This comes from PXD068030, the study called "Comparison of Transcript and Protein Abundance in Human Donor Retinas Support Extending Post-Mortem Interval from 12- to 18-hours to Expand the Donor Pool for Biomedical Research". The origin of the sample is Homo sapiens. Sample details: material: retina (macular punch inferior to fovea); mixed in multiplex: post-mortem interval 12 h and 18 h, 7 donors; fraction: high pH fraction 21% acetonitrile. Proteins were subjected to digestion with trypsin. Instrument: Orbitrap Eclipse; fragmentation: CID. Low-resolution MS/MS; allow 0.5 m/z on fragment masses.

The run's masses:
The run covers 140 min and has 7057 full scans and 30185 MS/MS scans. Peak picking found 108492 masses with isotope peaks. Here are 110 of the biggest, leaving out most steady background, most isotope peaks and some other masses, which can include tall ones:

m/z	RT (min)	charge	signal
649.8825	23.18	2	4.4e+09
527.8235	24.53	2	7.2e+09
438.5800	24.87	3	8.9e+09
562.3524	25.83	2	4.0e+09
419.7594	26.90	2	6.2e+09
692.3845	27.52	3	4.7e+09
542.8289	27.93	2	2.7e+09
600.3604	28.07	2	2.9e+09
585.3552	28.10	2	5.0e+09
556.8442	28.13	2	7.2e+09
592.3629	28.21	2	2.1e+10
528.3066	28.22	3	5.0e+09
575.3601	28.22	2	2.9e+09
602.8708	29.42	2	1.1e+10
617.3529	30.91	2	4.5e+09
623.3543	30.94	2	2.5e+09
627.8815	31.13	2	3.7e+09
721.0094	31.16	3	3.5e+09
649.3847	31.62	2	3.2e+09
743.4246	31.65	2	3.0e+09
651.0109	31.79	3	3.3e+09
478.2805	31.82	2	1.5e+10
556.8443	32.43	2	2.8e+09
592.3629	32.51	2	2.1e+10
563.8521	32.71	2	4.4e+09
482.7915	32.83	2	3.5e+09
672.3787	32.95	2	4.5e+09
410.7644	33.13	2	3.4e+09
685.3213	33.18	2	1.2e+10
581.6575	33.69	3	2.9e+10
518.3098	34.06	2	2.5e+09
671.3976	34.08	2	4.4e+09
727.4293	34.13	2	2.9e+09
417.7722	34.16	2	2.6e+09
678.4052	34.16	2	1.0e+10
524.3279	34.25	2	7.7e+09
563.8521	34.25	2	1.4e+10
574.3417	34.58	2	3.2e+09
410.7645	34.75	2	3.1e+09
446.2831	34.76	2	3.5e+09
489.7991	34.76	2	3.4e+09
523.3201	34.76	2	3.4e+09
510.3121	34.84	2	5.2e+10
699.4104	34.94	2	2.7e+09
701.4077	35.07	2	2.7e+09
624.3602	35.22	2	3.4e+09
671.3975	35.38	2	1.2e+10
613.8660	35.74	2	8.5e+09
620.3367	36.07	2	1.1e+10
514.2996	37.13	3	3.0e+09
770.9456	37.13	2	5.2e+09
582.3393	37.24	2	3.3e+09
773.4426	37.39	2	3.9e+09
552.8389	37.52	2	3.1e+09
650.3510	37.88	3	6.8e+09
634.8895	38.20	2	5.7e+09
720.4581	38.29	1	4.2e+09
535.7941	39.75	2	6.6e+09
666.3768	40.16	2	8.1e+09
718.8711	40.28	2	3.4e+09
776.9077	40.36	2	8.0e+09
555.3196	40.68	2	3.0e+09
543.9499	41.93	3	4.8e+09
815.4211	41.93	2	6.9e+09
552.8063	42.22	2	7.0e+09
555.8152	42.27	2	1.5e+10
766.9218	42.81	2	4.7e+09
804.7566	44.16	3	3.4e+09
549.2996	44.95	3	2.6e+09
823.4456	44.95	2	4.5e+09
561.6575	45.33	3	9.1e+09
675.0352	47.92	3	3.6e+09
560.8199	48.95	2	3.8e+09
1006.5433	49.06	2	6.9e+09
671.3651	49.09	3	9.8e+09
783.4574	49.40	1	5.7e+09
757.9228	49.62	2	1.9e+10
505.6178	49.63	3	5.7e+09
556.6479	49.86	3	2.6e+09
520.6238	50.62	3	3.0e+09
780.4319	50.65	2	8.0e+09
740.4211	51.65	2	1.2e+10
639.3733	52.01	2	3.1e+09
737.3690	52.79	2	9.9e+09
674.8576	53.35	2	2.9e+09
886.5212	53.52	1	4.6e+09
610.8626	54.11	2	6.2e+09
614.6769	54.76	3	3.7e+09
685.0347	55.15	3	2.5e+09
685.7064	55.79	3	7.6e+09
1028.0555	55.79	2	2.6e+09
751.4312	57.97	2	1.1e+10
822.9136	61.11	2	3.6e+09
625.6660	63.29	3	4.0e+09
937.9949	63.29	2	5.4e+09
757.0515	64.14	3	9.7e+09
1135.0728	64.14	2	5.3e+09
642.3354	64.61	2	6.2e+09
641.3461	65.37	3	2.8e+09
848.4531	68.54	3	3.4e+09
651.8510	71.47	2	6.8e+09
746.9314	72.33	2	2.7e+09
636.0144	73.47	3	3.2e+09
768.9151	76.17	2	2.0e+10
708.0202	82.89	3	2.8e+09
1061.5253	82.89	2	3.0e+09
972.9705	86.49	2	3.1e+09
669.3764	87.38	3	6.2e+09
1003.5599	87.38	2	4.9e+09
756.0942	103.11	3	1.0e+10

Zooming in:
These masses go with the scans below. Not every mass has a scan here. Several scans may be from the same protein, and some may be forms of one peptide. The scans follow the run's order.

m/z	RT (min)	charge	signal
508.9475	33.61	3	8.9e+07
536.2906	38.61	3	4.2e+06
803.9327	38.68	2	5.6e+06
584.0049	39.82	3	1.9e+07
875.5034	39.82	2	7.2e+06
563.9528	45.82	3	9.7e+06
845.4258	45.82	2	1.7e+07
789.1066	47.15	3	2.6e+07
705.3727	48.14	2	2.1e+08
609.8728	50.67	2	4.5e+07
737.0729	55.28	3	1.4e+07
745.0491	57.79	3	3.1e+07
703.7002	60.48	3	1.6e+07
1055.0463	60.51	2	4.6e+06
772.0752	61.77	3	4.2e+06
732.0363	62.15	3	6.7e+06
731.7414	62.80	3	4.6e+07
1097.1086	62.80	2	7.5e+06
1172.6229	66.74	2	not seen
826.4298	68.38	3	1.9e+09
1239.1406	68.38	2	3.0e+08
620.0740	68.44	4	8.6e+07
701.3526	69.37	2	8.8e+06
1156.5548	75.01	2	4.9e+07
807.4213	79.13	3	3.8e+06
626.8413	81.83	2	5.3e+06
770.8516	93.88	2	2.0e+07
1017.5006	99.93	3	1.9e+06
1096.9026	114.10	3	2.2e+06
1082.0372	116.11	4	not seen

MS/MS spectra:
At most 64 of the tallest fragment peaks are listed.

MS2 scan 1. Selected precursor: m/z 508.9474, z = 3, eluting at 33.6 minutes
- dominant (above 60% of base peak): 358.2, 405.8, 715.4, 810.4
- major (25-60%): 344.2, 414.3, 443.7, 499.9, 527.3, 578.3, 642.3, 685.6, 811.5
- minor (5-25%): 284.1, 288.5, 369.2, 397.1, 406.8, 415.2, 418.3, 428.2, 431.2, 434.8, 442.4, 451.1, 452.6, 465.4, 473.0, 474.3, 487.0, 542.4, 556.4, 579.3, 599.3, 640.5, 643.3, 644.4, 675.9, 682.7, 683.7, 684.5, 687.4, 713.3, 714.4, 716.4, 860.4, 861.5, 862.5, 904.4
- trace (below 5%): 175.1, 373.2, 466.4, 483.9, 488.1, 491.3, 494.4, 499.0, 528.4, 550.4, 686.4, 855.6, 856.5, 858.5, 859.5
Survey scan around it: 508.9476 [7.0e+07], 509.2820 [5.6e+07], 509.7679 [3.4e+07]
Annotation: y1 at 175.1, b3²⁺ at 358.2, y8²⁺ at 405.8, y4 at 414.3, y4 isotope at 415.2, b5²⁺ at 442.4, b1 or y9-H2O²⁺ at 465.4, y9²⁺ at 474.3, b6²⁺ at 499.9, y5 at 527.3, y5 isotope at 528.4, a2 at 550.4, b7²⁺ at 556.4, b2 at 578.3, b2 isotope at 579.3, b9²⁺ at 640.5, y6 at 642.3, y6 isotope at 643.3, b10²⁺ at 675.9, a3 at 687.4, y7 at 713.3, b3 at 715.4, b3 isotope at 716.4, y8 at 810.4, y8 isotope at 811.5
Sequence: [TMTpro]-C[Carbamidomethyl]IHPADIPAAR
Match confidence: very strong, 99%

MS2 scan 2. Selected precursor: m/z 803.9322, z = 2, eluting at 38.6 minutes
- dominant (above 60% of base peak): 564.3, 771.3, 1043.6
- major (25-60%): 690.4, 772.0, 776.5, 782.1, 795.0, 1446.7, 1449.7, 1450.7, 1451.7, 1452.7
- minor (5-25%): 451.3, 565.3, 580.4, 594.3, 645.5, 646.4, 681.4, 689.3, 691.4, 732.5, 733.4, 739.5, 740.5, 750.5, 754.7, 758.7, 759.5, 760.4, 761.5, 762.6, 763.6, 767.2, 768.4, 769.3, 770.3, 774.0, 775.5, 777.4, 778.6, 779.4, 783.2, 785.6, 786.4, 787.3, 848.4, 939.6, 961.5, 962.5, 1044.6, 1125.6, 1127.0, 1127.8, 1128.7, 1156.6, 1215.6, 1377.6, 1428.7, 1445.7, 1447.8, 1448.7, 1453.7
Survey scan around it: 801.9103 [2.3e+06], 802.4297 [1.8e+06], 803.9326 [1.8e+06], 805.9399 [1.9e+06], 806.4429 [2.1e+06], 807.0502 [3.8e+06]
Annotation: y1 at 451.3, b3 at 564.3, b3 isotope at 565.3, y2 at 580.4, y3 at 681.4, precursor-H2O²⁺ at 795.0, y7 at 1043.6, y7 isotope at 1044.6, b9 at 1156.6, y9 at 1215.6
Sequence: [TMTpro]-SGN[Deamidated]GGTFTEK[TMTpro]
Match confidence: very strong, 98%

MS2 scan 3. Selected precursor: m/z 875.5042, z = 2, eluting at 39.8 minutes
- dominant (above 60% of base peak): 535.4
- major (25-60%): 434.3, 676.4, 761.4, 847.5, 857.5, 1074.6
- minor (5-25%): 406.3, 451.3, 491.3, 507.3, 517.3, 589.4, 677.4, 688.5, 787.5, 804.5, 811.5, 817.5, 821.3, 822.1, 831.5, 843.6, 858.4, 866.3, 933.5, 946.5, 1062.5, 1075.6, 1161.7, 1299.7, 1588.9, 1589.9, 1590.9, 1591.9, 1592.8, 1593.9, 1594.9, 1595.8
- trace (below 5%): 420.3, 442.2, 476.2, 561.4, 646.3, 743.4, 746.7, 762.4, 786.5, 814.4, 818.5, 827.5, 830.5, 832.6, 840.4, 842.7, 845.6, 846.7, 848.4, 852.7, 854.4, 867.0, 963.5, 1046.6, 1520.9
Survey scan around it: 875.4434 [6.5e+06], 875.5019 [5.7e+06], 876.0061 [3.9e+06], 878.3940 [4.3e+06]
Annotation: y1-NH3 at 434.3, y1 at 451.3, b2 at 476.2, b3 at 589.4, y3 at 676.4, y3 isotope at 677.4, b4 at 688.5, y4-H2O at 786.5, y4-NH3 at 787.5, y4 at 804.5, b5 at 817.5, b5 isotope at 818.5, precursor-H2O²⁺ at 866.3, y5 at 933.5, b6 at 946.5, a7 at 1046.6, y6 at 1062.5, b7 at 1074.6, b7 isotope at 1075.6, y7 at 1161.7, b9 at 1299.7
Sequence: [TMTpro]-GNIVEEQPQK[TMTpro]
Match confidence: very strong, 99%

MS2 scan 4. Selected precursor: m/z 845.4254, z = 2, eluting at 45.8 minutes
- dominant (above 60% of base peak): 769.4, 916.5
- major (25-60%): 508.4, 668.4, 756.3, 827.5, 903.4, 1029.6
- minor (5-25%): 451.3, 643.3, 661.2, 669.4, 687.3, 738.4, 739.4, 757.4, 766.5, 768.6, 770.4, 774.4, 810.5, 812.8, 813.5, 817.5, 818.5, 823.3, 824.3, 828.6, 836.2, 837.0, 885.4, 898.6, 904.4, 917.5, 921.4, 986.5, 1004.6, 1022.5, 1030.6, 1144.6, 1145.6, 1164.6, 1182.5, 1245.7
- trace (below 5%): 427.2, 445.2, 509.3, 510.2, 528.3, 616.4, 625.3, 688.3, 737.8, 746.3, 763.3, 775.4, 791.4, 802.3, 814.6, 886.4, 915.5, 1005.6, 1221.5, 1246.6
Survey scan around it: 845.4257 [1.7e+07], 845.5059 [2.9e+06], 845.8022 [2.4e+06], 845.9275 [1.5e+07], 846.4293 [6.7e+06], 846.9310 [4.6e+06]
Annotation: b5-H2O at 427.2, b5 at 445.2, y1 at 451.3, y2 at 508.4, y2 isotope at 509.3, b6-H2O at 528.3, b7-H2O at 643.3, b7 at 661.2, y3 at 668.4, y3 isotope at 669.4, y9²⁺ at 687.3, a8 at 746.3, b8-H2O at 756.3, b8-H2O isotope at 757.4, y11²⁺ at 766.5, y4 at 769.4, y4 isotope at 770.4, b8 at 774.4, b8 isotope at 775.4, y5-H2O at 898.6, b9-H2O at 903.4, y5 at 916.5, y5 isotope at 917.5, b9 at 921.4, b10-H2O at 1004.6, b10 at 1022.5, y6 at 1029.6, y6 isotope at 1030.6, y7 at 1144.6, y7 isotope at 1145.6, b11-H2O at 1164.6, b11 at 1182.5, b12-H2O at 1221.5, y8 at 1245.7, y8 isotope at 1246.6
Sequence: TGGTQTDLFTC[Carbamidomethyl]GK[TMTpro]
Match confidence: very strong, 99%

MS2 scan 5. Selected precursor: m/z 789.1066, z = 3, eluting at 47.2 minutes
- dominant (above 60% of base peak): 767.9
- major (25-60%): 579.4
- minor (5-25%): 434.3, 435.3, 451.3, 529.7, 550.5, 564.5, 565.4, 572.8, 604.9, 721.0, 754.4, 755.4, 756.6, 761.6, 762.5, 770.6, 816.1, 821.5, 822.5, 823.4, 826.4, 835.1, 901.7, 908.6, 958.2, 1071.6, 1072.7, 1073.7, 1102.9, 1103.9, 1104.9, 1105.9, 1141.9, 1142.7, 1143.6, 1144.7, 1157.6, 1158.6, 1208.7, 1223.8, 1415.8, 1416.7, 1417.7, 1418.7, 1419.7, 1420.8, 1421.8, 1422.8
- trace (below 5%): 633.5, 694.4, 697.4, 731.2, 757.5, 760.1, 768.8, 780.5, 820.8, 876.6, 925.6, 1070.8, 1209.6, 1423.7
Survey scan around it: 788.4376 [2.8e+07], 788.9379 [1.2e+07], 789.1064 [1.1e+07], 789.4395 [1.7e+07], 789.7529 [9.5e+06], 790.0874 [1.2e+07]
Annotation: y1-NH3 at 434.3, y1 at 451.3, y2 at 550.5, b9²⁺ at 579.4, y8²⁺ at 604.9, y3 at 697.4, b12²⁺ at 721.0, y12²⁺ at 760.1, b13²⁺ at 770.6, y4 at 826.4, b14²⁺ at 835.1, b15²⁺ or y5-NH3 at 908.6, y5 at 925.6, b16²⁺ at 958.2, b9 at 1157.6, b9 isotope at 1158.6, y8 at 1208.7, y8 isotope at 1209.6
Sequence: [TMTpro]-RTEGVGPGVPGEVEM[Oxidation]VK[TMTpro]
Match confidence: very strong, 99%

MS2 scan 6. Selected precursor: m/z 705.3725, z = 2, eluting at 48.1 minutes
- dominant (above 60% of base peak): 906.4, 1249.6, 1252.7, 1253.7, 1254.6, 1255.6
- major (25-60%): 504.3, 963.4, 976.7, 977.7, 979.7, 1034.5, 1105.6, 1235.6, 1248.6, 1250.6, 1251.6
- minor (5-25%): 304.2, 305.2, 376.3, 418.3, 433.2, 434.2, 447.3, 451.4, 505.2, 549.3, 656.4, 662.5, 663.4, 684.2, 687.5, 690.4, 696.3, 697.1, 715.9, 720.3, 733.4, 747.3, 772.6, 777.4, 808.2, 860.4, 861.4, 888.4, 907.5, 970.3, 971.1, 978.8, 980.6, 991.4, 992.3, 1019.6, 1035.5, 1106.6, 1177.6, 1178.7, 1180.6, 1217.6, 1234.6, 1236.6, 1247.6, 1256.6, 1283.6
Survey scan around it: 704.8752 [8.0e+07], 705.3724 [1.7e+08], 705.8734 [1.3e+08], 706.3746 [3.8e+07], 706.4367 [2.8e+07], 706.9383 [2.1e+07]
Annotation: y2 at 304.2, b1 at 376.3, b2 at 447.3, y4 or b3 at 504.3, a4 at 662.5, b4 at 690.4, precursor-H2O²⁺ at 696.3, y6 at 720.3, b5 at 777.4, b6-H2O or y7-H2O at 888.4, y7 at 906.4, y7 isotope at 907.5, y8 at 963.4, b7 at 1019.6, y9 at 1034.5, y9 isotope at 1035.5, b8 at 1106.6, b9-H2O at 1217.6, b9 at 1235.6, b9 isotope at 1236.6
Sequence: [TMTpro]-AAGWSELSER
Match confidence: very strong, 99%

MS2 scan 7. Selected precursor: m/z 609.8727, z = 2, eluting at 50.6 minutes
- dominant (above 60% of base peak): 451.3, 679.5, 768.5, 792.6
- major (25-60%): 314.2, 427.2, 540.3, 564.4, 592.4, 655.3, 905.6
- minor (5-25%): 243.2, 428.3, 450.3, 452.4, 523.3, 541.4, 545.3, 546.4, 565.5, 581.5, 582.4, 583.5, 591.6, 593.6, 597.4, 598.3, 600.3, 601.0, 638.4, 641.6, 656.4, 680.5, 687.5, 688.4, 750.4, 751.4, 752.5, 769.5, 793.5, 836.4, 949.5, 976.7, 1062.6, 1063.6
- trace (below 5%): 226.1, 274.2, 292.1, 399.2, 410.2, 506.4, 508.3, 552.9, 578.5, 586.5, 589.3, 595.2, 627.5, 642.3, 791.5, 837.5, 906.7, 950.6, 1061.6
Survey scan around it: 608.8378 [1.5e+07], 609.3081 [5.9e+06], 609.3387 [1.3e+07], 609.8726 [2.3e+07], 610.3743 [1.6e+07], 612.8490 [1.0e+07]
Annotation: b2-NH3 at 226.1, b2 at 243.2, b3 at 314.2, a4 at 399.2, b4-NH3 at 410.2, b4 at 427.2, b4 isotope at 428.3, y1 at 451.3, y1 isotope at 452.4, b5-NH3 at 523.3, b5 at 540.3, b5 isotope at 541.4, y7²⁺ at 552.9, y2 at 564.4, y2 isotope at 565.5, precursor-H2O²⁺ at 601.0, b6-NH3 at 638.4, b6 at 655.3, b6 isotope at 656.4, y3 at 679.5, y3 isotope at 680.5, b7-H2O at 750.4, b7-NH3 at 751.4, b7-NH3 isotope at 752.5, b7 at 768.5, b7 isotope at 769.5, y4 at 792.6, y4 isotope at 793.5, y5 at 905.6, y5 isotope at 906.7, y6 at 976.7
Sequence: NQAILDLK[TMTpro]
Match confidence: very strong, 99%

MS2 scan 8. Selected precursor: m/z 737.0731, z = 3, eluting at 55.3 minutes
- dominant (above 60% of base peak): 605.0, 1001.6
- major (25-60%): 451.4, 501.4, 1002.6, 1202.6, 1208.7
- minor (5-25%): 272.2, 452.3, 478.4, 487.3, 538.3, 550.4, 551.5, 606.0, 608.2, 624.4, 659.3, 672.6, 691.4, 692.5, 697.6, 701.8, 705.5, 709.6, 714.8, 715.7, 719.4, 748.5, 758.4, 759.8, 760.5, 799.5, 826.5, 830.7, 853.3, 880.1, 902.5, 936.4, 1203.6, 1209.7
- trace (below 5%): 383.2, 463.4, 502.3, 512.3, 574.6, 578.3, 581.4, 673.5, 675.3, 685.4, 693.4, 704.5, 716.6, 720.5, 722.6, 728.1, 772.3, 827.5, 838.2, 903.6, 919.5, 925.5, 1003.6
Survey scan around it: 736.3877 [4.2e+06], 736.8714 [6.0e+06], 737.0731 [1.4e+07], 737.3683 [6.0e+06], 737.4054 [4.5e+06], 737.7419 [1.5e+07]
Relative to scan 5, the neutral mass is about 156.10 Da lighter. The peaks in common include that scan's y1, y2, y3, y4, y5, y8, y8²⁺ and y12²⁺. Moved by the same mass, divided by the ion's charge: that scan's b9 to 1001.6 (b8 here), b9²⁺ to 501.4 (b8²⁺ here), b16²⁺ to 880.1 (b15²⁺ here).
Annotation: y1 at 451.4, y1 isotope at 452.3, y5²⁺ at 463.4, b8²⁺ at 501.4, y2 at 550.4, b10²⁺ at 578.3, y8²⁺ at 605.0, b4 at 691.4, y3 at 697.6, b5 at 748.5, y12²⁺ at 759.8, y4 at 826.5, y14²⁺ at 838.2, b15²⁺ at 880.1, b7 or y15²⁺ at 902.5, y5 at 925.5, b8 at 1001.6, b8 isotope at 1002.6, y8 at 1208.7, y8 isotope at 1209.7
Sequence: [TMTpro]-TEGVGPGVPGEVEM[Oxidation]VK[TMTpro]
Match confidence: very strong, 99%

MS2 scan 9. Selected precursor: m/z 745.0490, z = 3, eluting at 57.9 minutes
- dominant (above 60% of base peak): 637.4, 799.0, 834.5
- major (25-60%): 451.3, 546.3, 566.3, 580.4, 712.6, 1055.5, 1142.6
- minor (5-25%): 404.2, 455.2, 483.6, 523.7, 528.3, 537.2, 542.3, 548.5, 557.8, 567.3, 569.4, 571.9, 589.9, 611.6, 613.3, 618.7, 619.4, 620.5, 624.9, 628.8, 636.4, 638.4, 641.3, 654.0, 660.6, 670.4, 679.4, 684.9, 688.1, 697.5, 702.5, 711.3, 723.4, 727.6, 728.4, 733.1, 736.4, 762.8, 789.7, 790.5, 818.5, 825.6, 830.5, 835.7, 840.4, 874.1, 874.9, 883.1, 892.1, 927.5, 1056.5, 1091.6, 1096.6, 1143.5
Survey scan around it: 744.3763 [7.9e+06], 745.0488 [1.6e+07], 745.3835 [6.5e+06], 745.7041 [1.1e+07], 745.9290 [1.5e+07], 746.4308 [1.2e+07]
Annotation: b1 at 404.2, y1 at 451.3, b7²⁺ at 528.3, y7²⁺ at 546.3, y2 at 566.3, y2 isotope at 567.3, b8²⁺ at 571.9, y8²⁺ at 589.9, y3-H2O at 619.4, y3 at 637.4, y3 isotope at 638.4, y10²⁺ at 654.0, b10²⁺ at 684.9, y11²⁺ at 697.5, b3 at 711.3, y4 at 736.4, b12²⁺ at 799.0, b13-H2O²⁺ at 825.6, b13²⁺ at 834.5, b4 at 840.4, b14-H2O²⁺ at 883.1, b14²⁺ at 892.1, b5 at 927.5, b7 at 1055.5, b7 isotope at 1056.5, y7 at 1091.6, b8 at 1142.6, b8 isotope at 1143.5
Sequence: [TMTpro]-VFC[Carbamidomethyl]ESGASPEEVADK[TMTpro]
Match confidence: very strong, 99%

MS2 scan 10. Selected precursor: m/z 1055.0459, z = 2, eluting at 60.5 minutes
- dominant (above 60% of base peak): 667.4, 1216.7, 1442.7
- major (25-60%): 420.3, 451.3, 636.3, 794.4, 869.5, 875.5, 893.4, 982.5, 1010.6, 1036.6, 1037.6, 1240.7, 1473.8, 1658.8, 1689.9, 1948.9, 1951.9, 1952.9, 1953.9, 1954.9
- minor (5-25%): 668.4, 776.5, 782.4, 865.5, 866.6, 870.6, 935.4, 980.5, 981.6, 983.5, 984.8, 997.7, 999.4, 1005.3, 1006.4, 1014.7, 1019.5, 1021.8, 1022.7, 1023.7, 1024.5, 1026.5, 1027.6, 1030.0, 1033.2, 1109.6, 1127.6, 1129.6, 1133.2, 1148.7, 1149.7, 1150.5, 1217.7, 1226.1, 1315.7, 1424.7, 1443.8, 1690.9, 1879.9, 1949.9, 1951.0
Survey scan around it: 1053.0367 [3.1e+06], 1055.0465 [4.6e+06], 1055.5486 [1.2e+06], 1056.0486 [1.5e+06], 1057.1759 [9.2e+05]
Annotation: b1 at 420.3, y1 at 451.3, b3 at 636.3, y3 at 667.4, y3 isotope at 668.4, b5-H2O at 776.5, y4 at 782.4, b5 at 794.4, a6 at 865.5, y5 at 869.5, y5 isotope at 870.6, b6-H2O at 875.5, b6 at 893.4, b7 at 980.5, b7 isotope at 981.6, y6 at 982.5, y6 isotope at 983.5, b8-H2O at 1109.6, b8 at 1127.6, y7 at 1129.6, y8 at 1216.7, y8 isotope at 1217.7, b9 at 1240.7, y9 at 1315.7, b11-H2O at 1424.7, b11 at 1442.7, b11 isotope at 1443.8, y11 at 1473.8, b13 at 1658.8, y13 at 1689.9, y13 isotope at 1690.9
Sequence: [TMTpro]-DSEGTVSFLSDSEK[TMTpro]
Match confidence: very strong, 99%

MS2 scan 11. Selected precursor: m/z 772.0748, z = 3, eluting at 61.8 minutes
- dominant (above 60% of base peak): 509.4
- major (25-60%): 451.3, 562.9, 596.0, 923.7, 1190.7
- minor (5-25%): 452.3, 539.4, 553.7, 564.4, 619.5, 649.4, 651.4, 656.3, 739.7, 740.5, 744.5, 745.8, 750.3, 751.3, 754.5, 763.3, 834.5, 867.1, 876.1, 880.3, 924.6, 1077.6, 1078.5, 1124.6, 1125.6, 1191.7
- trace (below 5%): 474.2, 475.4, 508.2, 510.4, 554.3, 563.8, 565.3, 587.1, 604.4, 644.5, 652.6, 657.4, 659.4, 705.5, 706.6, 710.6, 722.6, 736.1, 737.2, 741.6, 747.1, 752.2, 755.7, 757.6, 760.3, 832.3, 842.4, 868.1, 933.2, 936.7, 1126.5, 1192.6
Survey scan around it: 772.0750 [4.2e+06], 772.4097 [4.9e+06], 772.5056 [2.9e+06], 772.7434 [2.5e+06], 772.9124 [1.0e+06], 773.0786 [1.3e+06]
Annotation: y1 at 451.3, y1 isotope at 452.3, y7²⁺ at 562.9, y2 at 564.4, y2 isotope at 565.3, b8²⁺ at 596.0, b3 at 604.4, y8²⁺ at 619.5, y3 at 651.4, y3 isotope at 652.6, b4 at 705.5, b5 at 834.5, b13-H2O²⁺ at 867.1, b14-H2O²⁺ at 923.7, b7 at 1077.6, b7 isotope at 1078.5, y7 at 1124.6, y7 isotope at 1125.6, b8 at 1190.7, b8 isotope at 1191.7
Sequence: [TMTpro]-ADLTEDQLPSC[Carbamidomethyl]ESLK[TMTpro]
Match confidence: very strong, 99%

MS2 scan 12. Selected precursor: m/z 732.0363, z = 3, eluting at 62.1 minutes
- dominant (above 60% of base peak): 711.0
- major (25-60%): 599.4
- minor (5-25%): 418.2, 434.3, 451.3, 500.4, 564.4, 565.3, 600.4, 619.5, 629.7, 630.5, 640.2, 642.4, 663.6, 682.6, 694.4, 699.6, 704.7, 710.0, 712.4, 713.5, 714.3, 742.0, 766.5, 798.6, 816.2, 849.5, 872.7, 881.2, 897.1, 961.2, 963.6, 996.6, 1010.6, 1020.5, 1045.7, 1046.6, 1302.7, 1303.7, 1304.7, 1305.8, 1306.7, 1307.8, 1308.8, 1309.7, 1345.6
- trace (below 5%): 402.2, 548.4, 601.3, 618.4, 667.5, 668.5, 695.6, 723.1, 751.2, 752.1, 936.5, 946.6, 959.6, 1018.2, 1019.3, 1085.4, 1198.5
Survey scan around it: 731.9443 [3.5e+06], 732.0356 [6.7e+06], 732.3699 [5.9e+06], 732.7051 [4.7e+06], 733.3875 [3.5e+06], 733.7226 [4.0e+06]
Annotation: b1 at 434.3, y5 at 599.4, y5 isotope at 600.4, y6 at 712.4, y6 isotope at 713.5, b9²⁺ or y12-H2O²⁺ at 742.0, b10²⁺ at 798.6, y7 at 849.5, y14²⁺ at 881.2, b13²⁺ at 946.6, y8 at 996.6, b14²⁺ at 1010.6, b6 at 1085.4, b7 at 1198.5, b8 at 1345.6
Sequence: [TMTpro]-EPYM[Oxidation]DEIFHLPQAQR
Match confidence: very strong, 99%

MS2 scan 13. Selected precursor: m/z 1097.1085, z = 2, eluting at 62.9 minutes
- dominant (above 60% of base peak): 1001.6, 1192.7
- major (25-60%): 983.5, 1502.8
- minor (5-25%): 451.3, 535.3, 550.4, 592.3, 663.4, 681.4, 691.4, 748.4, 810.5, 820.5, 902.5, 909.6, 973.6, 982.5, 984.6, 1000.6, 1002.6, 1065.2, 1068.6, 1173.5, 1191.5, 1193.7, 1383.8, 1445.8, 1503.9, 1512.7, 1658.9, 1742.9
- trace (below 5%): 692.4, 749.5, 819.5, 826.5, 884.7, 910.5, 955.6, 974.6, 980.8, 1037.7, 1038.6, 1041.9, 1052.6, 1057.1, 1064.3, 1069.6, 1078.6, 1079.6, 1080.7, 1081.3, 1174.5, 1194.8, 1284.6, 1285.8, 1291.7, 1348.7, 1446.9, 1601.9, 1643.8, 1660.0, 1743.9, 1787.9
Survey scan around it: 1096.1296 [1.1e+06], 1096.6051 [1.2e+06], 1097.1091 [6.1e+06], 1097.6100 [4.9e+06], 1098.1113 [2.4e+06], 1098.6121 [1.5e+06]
Relative to scan 8, the neutral mass is about 16.00 Da lighter. Shared peaks include that scan's b4, b5, b8, y1 and y2. Moved by the same mass: that scan's y3 to 681.4, y4 to 810.5, y5 to 909.6, y8 to 1192.7.
Annotation: y1 at 451.3, b2 at 535.3, y2 at 550.4, b3 at 592.3, y3 at 681.4, b4 at 691.4, b4 isotope at 692.4, b5 at 748.4, b5 isotope at 749.5, y4 at 810.5, b7 at 902.5, y5 at 909.6, y5 isotope at 910.5, a8 at 973.6, b8-H2O at 983.5, b8 at 1001.6, b8 isotope at 1002.6, y6 at 1038.6, y7-NH3 at 1078.6, y8 at 1192.7, y8 isotope at 1193.7, b11 at 1284.6, b11 isotope at 1285.8, y9 at 1291.7, y10 at 1348.7, b12 at 1383.8, y11 at 1445.8, y11 isotope at 1446.9, y12 at 1502.8, y12 isotope at 1503.9, b13 at 1512.7, y13 at 1601.9, b14 at 1643.8, y14 at 1658.9, y14 isotope at 1660.0, b15 at 1742.9, b15 isotope at 1743.9, y15 at 1787.9
Sequence: [TMTpro]-TEGVGPGVPGEVEMVK[TMTpro]
Match confidence: very strong, 99%

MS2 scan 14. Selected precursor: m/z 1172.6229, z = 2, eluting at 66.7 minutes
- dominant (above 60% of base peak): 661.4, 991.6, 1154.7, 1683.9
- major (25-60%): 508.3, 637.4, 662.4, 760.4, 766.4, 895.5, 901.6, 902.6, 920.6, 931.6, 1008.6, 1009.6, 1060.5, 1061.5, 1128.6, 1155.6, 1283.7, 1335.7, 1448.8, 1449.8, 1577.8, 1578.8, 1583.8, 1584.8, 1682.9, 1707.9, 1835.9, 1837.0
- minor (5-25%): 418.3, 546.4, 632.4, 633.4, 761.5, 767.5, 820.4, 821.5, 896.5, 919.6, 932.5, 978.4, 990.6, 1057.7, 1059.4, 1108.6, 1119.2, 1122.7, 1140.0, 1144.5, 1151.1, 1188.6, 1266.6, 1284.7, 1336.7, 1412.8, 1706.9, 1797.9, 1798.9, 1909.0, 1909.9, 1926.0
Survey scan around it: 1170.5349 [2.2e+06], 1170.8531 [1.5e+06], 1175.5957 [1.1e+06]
Annotation: b1 at 418.3, y2 at 508.3, b2 at 546.4, y3 at 637.4, b3 at 661.4, b3 isotope at 662.4, b4 at 760.4, b4 isotope at 761.5, y4 at 766.4, y4 isotope at 767.5, y5 at 895.5, y5 isotope at 896.5, b6 at 931.6, b6 isotope at 932.5, y6-H2O at 990.6, y6 at 1008.6, y6 isotope at 1009.6, b7 at 1060.5, b7 isotope at 1061.5, y7 at 1155.6, b8 at 1188.6, y8-NH3 at 1266.6, y8 at 1283.7, y8 isotope at 1284.7, b9 at 1335.7, b9 isotope at 1336.7, y9 at 1412.8, b10 at 1448.8, b10 isotope at 1449.8, b11 at 1577.8, b11 isotope at 1578.8, y11 at 1583.8, y11 isotope at 1584.8, y12 at 1682.9, y12 isotope at 1683.9, b12 at 1706.9, b12 isotope at 1707.9, y13 at 1797.9, y13 isotope at 1798.9, b13 at 1835.9, b13 isotope at 1837.0, y14-NH3 at 1909.0, y14-NH3 isotope at 1909.9, y14 at 1926.0
Sequence: [TMTpro]-LQDVGNEQFLEEEGK[TMTpro] via the M+1 peak
Match confidence: very strong, 99%

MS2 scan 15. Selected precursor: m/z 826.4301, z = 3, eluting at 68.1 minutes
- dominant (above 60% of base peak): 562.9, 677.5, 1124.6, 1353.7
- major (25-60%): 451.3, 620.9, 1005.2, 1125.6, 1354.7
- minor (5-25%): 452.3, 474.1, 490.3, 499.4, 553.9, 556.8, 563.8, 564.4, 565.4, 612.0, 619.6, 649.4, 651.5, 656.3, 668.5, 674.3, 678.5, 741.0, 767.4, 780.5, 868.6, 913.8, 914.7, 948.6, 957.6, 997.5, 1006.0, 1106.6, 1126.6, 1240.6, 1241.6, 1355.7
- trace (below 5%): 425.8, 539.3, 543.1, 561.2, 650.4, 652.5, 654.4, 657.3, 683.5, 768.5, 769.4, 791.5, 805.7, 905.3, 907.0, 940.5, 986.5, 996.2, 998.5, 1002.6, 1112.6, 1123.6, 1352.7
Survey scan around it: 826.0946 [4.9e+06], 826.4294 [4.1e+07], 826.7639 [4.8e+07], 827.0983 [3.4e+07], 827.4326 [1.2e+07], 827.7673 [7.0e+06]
Compared with scan 11, this peptide measures about 163.07 Da heavier. Shared peaks include that scan's y1, y2, y3, y7, y7²⁺ and y8²⁺. Moved by the same mass: that scan's b3 to 767.4 (b4 here), b4 to 868.6 (b5 here), b5 to 997.5 (b6 here), b7 to 1240.6 (b8 here), b8 to 1353.7 (b9 here).
Annotation: y1 at 451.3, y1 isotope at 452.3, b2 at 539.3, b7²⁺ at 556.8, y7²⁺ at 562.9, y2 at 564.4, y8²⁺ at 619.6, b8²⁺ at 620.9, y3 at 651.5, y3 isotope at 652.5, b3 at 654.4, b9²⁺ at 677.5, y9²⁺ at 683.5, y10²⁺ at 741.0, b4 at 767.4, b4 isotope at 768.5, y4 at 780.5, b5 at 868.6, y5 at 940.5, b14-H2O²⁺ at 948.6, b14²⁺ at 957.6, b6 at 997.5, b6 isotope at 998.5, b15-H2O²⁺ or y15²⁺ at 1005.2, y7-H2O at 1106.6, b7 at 1112.6, y7 at 1124.6, y7 isotope at 1125.6, b8 at 1240.6, b8 isotope at 1241.6, b9 at 1353.7, b9 isotope at 1354.7
Sequence: [TMTpro]-YADLTEDQLPSC[Carbamidomethyl]ESLK[TMTpro]
Match confidence: very strong, 99%

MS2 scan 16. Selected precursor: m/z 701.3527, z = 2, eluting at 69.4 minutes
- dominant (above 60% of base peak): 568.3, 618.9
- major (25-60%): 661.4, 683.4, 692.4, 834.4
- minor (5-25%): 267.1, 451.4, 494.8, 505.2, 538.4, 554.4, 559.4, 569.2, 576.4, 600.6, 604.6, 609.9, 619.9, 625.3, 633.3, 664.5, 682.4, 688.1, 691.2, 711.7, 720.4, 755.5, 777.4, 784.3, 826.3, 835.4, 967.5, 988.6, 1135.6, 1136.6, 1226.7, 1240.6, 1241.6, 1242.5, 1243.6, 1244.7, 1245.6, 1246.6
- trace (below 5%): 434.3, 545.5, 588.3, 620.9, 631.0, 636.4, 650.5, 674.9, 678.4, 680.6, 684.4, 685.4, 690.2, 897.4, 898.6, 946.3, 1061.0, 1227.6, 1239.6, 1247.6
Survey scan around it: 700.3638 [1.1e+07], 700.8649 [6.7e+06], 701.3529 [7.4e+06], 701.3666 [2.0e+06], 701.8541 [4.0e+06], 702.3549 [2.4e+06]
Annotation: y2 at 267.1, b3-NH3 at 559.4, y5 at 568.3, y5 isotope at 569.2, b3 at 576.4, y6 at 625.3, b4 at 633.3, y7 at 682.4, precursor-H2O²⁺ at 692.4, b5 at 720.4, b6 at 777.4, y9 at 826.3, b7 at 834.4, b7 isotope at 835.4, y10 at 897.4, b9 at 988.6, b10 at 1135.6, b10 isotope at 1136.6
Sequence: [TMTpro]-AEAGSGGPGFTF
Match confidence: very strong, 99%

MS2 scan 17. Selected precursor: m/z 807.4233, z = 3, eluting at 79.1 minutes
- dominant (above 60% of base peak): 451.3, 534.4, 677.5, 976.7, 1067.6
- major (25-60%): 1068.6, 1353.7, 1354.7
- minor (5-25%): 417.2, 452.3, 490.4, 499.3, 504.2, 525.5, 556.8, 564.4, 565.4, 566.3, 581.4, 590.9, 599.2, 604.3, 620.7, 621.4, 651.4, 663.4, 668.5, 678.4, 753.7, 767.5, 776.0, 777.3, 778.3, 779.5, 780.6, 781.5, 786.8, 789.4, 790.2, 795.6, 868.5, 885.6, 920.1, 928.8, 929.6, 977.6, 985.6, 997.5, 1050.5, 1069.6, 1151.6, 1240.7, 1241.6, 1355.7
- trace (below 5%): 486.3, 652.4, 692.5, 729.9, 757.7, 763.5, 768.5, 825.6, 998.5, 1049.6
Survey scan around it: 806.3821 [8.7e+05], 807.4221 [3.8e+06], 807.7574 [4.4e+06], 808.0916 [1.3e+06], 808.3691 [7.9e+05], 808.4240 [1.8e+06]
Relative to scan 15, the neutral mass is about 57.02 Da lighter. Shared peaks include that scan's b8, b8²⁺, b9, b9²⁺, y1, y2, y3 and y4. Moved by the same mass, divided by the ion's charge: scan 15's b14²⁺ to 928.8, y7 to 1067.6, y7²⁺ to 534.4, y8²⁺ to 590.9.
Annotation: y1 at 451.3, y1 isotope at 452.3, y7²⁺ at 534.4, b7²⁺ at 556.8, y2 at 564.4, y8²⁺ at 590.9, b8²⁺ at 620.7, y3 at 651.4, y3 isotope at 652.4, b9-H2O²⁺ at 668.5, b9²⁺ at 677.5, y4-NH3 at 763.5, b4 at 767.5, b4 isotope at 768.5, y4 at 780.6, y4 isotope at 781.5, b5 at 868.5, b13²⁺ at 885.6, b14-H2O²⁺ at 920.1, b14²⁺ at 928.8, b15-H2O²⁺ or y15²⁺ at 976.7, b15²⁺ at 985.6, b6 at 997.5, b6 isotope at 998.5, y7-H2O at 1049.6, y7 at 1067.6, y7 isotope at 1068.6, b8 at 1240.7, b8 isotope at 1241.6, b9 at 1353.7, b9 isotope at 1354.7
Sequence: [TMTpro]-YADLTEDQLPSCESLK[TMTpro]
Match confidence: very strong, 99%

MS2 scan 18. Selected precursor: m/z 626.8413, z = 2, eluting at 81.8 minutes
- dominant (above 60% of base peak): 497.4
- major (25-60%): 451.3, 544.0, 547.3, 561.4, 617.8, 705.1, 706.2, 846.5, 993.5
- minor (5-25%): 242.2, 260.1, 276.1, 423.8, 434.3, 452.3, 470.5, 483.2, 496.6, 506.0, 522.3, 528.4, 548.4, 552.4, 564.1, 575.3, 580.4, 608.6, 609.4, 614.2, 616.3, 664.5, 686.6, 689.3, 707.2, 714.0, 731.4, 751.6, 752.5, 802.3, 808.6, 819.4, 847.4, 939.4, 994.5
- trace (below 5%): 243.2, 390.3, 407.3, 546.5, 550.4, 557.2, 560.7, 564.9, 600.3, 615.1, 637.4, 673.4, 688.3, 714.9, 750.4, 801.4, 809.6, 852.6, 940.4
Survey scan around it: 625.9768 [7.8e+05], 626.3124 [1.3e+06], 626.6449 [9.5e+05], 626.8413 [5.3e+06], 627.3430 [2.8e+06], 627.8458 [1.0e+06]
Annotation: y2-H2O at 242.2, y2 at 260.1, y3-NH3 at 390.3, y3 at 407.3, b1 at 434.3, y4 at 522.3, b2 at 547.3, b2 isotope at 548.4, y5 at 609.4, precursor-H2O²⁺ at 617.8, y6-H2O at 688.3, y6-NH3 at 689.3, b4 at 731.4, y7-H2O at 801.4, y7-NH3 at 802.3, y7 at 819.4, b5 at 846.5, b5 isotope at 847.4, b6 at 993.5, b6 isotope at 994.5
Sequence: [TMTpro]-ELPSDFQL
Match confidence: very strong, 99%

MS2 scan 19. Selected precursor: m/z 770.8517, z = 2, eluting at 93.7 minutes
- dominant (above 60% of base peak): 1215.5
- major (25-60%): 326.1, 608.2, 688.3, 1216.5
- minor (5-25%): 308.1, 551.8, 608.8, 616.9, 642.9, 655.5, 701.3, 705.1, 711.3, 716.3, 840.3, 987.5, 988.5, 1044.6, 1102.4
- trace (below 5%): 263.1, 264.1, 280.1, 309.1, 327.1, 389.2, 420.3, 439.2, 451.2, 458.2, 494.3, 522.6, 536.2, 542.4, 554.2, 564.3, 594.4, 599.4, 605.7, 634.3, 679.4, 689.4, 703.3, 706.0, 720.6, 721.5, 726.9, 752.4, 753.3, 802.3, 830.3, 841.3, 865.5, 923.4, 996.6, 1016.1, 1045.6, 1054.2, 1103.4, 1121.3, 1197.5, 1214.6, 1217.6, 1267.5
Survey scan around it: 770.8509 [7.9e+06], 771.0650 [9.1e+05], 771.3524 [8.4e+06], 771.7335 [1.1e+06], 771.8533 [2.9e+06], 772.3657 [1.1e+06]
Annotation: y2-H2O at 308.1, y2 at 326.1, b1 at 420.3, y3 at 439.2, y4 at 554.2, y5 at 701.3, b4 at 711.3, y6 at 830.3, b5 at 840.3, b5 isotope at 841.3, b6 at 987.5, b6 isotope at 988.5, b7 at 1102.4, b8 at 1215.5, b8 isotope at 1216.5
Sequence: [TMTpro]-DAGYEFDIC[Carbamidomethyl]F
Match confidence: very strong, 99%

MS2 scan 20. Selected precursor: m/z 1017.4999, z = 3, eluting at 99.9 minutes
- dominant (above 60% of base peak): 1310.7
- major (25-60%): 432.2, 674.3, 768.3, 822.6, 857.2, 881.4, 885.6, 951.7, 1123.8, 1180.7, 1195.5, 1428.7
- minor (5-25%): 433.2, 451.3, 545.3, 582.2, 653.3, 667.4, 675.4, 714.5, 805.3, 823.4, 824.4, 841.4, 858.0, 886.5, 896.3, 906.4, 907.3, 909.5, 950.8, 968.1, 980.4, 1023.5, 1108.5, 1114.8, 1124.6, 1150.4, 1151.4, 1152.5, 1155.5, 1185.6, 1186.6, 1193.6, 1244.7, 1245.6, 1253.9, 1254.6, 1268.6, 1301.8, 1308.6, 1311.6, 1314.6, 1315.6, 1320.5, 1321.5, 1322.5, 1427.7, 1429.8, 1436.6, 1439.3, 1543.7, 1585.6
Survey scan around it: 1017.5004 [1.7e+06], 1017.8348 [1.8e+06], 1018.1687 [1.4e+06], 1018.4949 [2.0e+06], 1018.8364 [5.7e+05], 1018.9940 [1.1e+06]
Annotation: y3 at 432.2, y3 isotope at 433.2, y4 at 545.3, y5 at 674.3, y5 isotope at 675.4, y6 at 805.3, b11²⁺ at 822.6, b12-H2O²⁺ at 857.2, b13-H2O²⁺ at 885.6, y7 at 906.4, b5 at 909.5, b17²⁺ at 1123.8, y9 at 1150.4, y9 isotope at 1151.4, b7 at 1185.6, b7 isotope at 1186.6, b19-H2O²⁺ at 1244.7, b19²⁺ at 1253.9, b8 at 1314.6, y11 at 1320.5, b9 at 1427.7
Sequence: [TMTpro]-YLVNDIYELDTSGLEDTMEIQER
Match confidence: strong, 90%

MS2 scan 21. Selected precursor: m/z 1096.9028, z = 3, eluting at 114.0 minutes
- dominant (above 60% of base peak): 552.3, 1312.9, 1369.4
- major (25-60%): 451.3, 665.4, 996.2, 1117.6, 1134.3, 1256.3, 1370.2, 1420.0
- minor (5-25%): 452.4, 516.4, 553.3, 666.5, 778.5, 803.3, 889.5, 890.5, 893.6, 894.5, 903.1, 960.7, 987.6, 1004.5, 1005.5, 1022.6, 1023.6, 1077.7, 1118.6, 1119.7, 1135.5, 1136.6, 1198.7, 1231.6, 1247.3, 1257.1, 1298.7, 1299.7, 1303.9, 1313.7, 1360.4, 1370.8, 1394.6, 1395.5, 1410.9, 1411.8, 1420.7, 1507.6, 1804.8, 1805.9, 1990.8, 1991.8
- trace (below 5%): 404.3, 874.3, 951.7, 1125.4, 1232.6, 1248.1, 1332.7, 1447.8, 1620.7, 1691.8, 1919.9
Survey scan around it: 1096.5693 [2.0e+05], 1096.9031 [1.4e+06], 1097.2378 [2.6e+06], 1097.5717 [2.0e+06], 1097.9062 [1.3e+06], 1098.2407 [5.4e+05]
Annotation: b1 at 404.3, y1 at 451.3, y1 isotope at 452.4, y2 at 552.3, y2 isotope at 553.3, y3 at 665.4, y3 isotope at 666.5, y4 at 778.5, b5 at 889.5, b5 isotope at 890.5, y5 at 893.6, y5 isotope at 894.5, b13²⁺ at 903.1, b14-H2O²⁺ at 951.7, b14²⁺ at 960.7, b15²⁺ at 996.2, b6 at 1004.5, b6 isotope at 1005.5, y6 at 1022.6, y6 isotope at 1023.6, b16²⁺ or y16-H2O²⁺ at 1077.7, b7 at 1117.6, b17²⁺ or y17-H2O²⁺ at 1134.3, b18²⁺ at 1198.7, b8 at 1231.6, b8 isotope at 1232.6, b19-H2O²⁺ at 1247.3, b19²⁺ at 1256.3, y19²⁺ at 1257.1, y8 at 1298.7, y8 isotope at 1299.7, b20-H2O²⁺ at 1303.9, b20²⁺ at 1312.9, b9 at 1332.7, b21-H2O²⁺ at 1360.4, b21²⁺ at 1369.4, y21-H2O²⁺ at 1370.2, b22-H2O²⁺ at 1410.9, b22²⁺ at 1420.0, b10 at 1447.8, b12 at 1691.8, b13 at 1804.8, b13 isotope at 1805.9, b14 at 1919.9, b15 at 1990.8, b15 isotope at 1991.8
Sequence: [TMTpro]-VQEDIDINTDDELDAYIEDLITK[TMTpro]
Match confidence: very strong, 99%

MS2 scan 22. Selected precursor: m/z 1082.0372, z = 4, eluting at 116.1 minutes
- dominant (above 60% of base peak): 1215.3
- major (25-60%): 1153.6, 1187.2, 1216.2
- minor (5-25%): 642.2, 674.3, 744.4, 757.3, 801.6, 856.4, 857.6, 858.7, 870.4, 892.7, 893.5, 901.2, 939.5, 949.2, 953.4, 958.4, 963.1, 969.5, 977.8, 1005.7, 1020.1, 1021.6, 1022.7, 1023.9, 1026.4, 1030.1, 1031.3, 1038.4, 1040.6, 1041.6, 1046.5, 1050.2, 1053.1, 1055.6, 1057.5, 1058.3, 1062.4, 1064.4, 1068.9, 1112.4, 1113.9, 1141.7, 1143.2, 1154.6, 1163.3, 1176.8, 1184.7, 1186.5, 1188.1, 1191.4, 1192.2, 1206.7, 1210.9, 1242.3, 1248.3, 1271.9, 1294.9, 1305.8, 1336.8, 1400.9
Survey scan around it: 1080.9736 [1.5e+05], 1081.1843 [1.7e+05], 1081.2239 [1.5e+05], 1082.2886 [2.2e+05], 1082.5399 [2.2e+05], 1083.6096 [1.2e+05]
Annotation: b5 at 856.4, b6 at 969.5, b16²⁺ at 977.8, b7 at 1040.6, b7 isotope at 1041.6, b19²⁺ at 1141.7, y16²⁺ at 1143.2, b8 at 1153.6, b8 isotope at 1154.6, y18²⁺ at 1215.3, y19²⁺ at 1271.9, y21²⁺ at 1400.9
Sequence: [TMTpro]-TGDDYIAIGADEEELGSQIEEAIYQEIRNTDMK[TMTpro]
Match confidence: very strong, 99%

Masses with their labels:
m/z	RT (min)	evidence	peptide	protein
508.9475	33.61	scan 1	[TMTpro]-C[Carbamidomethyl]IHPADIPAAR	THNSL1
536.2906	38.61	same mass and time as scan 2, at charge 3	[TMTpro]-SGN[Deamidated]GGTFTEK[TMTpro]	PDE5A
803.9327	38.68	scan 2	[TMTpro]-SGN[Deamidated]GGTFTEK[TMTpro]	PDE5A
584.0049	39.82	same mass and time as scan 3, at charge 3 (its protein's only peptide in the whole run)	[TMTpro]-GNIVEEQPQK[TMTpro]	MDM1 (rests on one peptide)
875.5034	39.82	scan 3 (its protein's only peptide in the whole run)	[TMTpro]-GNIVEEQPQK[TMTpro]	MDM1 (rests on one peptide)
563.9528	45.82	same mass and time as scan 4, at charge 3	TGGTQTDLFTC[Carbamidomethyl]GK[TMTpro]	TCEA1 (or a close relative)
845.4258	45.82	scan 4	TGGTQTDLFTC[Carbamidomethyl]GK[TMTpro]	TCEA1 (or a close relative)
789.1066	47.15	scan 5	[TMTpro]-RTEGVGPGVPGEVEM[Oxidation]VK[TMTpro]	MAPK3
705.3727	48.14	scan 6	[TMTpro]-AAGWSELSER	PCBD2
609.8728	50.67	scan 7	NQAILDLK[TMTpro]	PCBD2
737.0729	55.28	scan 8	[TMTpro]-TEGVGPGVPGEVEM[Oxidation]VK[TMTpro]	MAPK3
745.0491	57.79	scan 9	[TMTpro]-VFC[Carbamidomethyl]ESGASPEEVADK[TMTpro]	THNSL1
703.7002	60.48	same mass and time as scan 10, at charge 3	[TMTpro]-DSEGTVSFLSDSEK[TMTpro]	PDE5A
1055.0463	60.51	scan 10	[TMTpro]-DSEGTVSFLSDSEK[TMTpro]	PDE5A
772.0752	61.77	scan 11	[TMTpro]-ADLTEDQLPSC[Carbamidomethyl]ESLK[TMTpro]	PGAM1
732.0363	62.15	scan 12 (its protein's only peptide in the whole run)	[TMTpro]-EPYM[Oxidation]DEIFHLPQAQR	ALG10 (or a close relative) (rests on one peptide)
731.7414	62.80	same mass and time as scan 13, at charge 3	[TMTpro]-TEGVGPGVPGEVEMVK[TMTpro]	MAPK3
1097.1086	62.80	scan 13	[TMTpro]-TEGVGPGVPGEVEMVK[TMTpro]	MAPK3
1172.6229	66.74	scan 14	[TMTpro]-LQDVGNEQFLEEEGK[TMTpro] via the M+1 peak	THNSL1
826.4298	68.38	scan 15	[TMTpro]-YADLTEDQLPSC[Carbamidomethyl]ESLK[TMTpro]	PGAM1
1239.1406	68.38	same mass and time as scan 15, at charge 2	[TMTpro]-YADLTEDQLPSC[Carbamidomethyl]ESLK[TMTpro]	PGAM1
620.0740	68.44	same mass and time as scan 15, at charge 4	[TMTpro]-YADLTEDQLPSC[Carbamidomethyl]ESLK[TMTpro]	PGAM1
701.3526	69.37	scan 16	[TMTpro]-AEAGSGGPGFTF	DNAJB2
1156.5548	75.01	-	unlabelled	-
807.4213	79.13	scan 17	[TMTpro]-YADLTEDQLPSCESLK[TMTpro]	PGAM1
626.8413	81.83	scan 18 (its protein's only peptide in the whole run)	[TMTpro]-ELPSDFQL	BIRC6 (rests on one peptide)
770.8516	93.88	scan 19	[TMTpro]-DAGYEFDIC[Carbamidomethyl]F	PGAM1
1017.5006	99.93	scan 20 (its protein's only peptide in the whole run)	[TMTpro]-YLVNDIYELDTSGLEDTMEIQER	NAA25 (rests on one peptide)
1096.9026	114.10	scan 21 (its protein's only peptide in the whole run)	[TMTpro]-VQEDIDINTDDELDAYIEDLITK[TMTpro]	MORC2 (rests on one peptide)
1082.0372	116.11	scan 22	[TMTpro]-TGDDYIAIGADEEELGSQIEEAIYQEIRNTDMK[TMTpro]	TCEA1

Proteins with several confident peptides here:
- Scans 1, 9 and 14: 3 peptides of Threonine synthase-like 1 (THNSL1, Q8IYQ7). These scans cover residues 103-117, 201-215 and 299-309 of its 743 residues.
- Scans 2 and 10: 2 peptides of cGMP-specific 3',5'-cyclic phosphodiesterase (PDE5A, O76074). These scans cover residues 117-130 and 289-298 of its 875 residues.
- Scans 4 and 22: 2 peptides of Transcription elongation factor A protein 1 (TCEA1, P23193). These scans cover residues 154-186 and 253-265 of its 301 residues. 1 of the peptides could also come from a close relative.
- Scans 5, 8 and 13: 2 peptides of Mitogen-activated protein kinase 3 (MAPK3, P27361). These scans cover residues 16-32 of its 379 residues.
- Scans 6 and 7: 2 peptides of Pterin-4-alpha-carbinolamine dehydratase 2 (PCBD2, Q9H0N5). These scans cover residues 41-58 of its 130 residues.
- Scans 11, 15, 17 and 19: 3 peptides of Phosphoglycerate mutase 1 (PGAM1, P18669). These scans cover residues 47-56 and 142-157 of its 254 residues.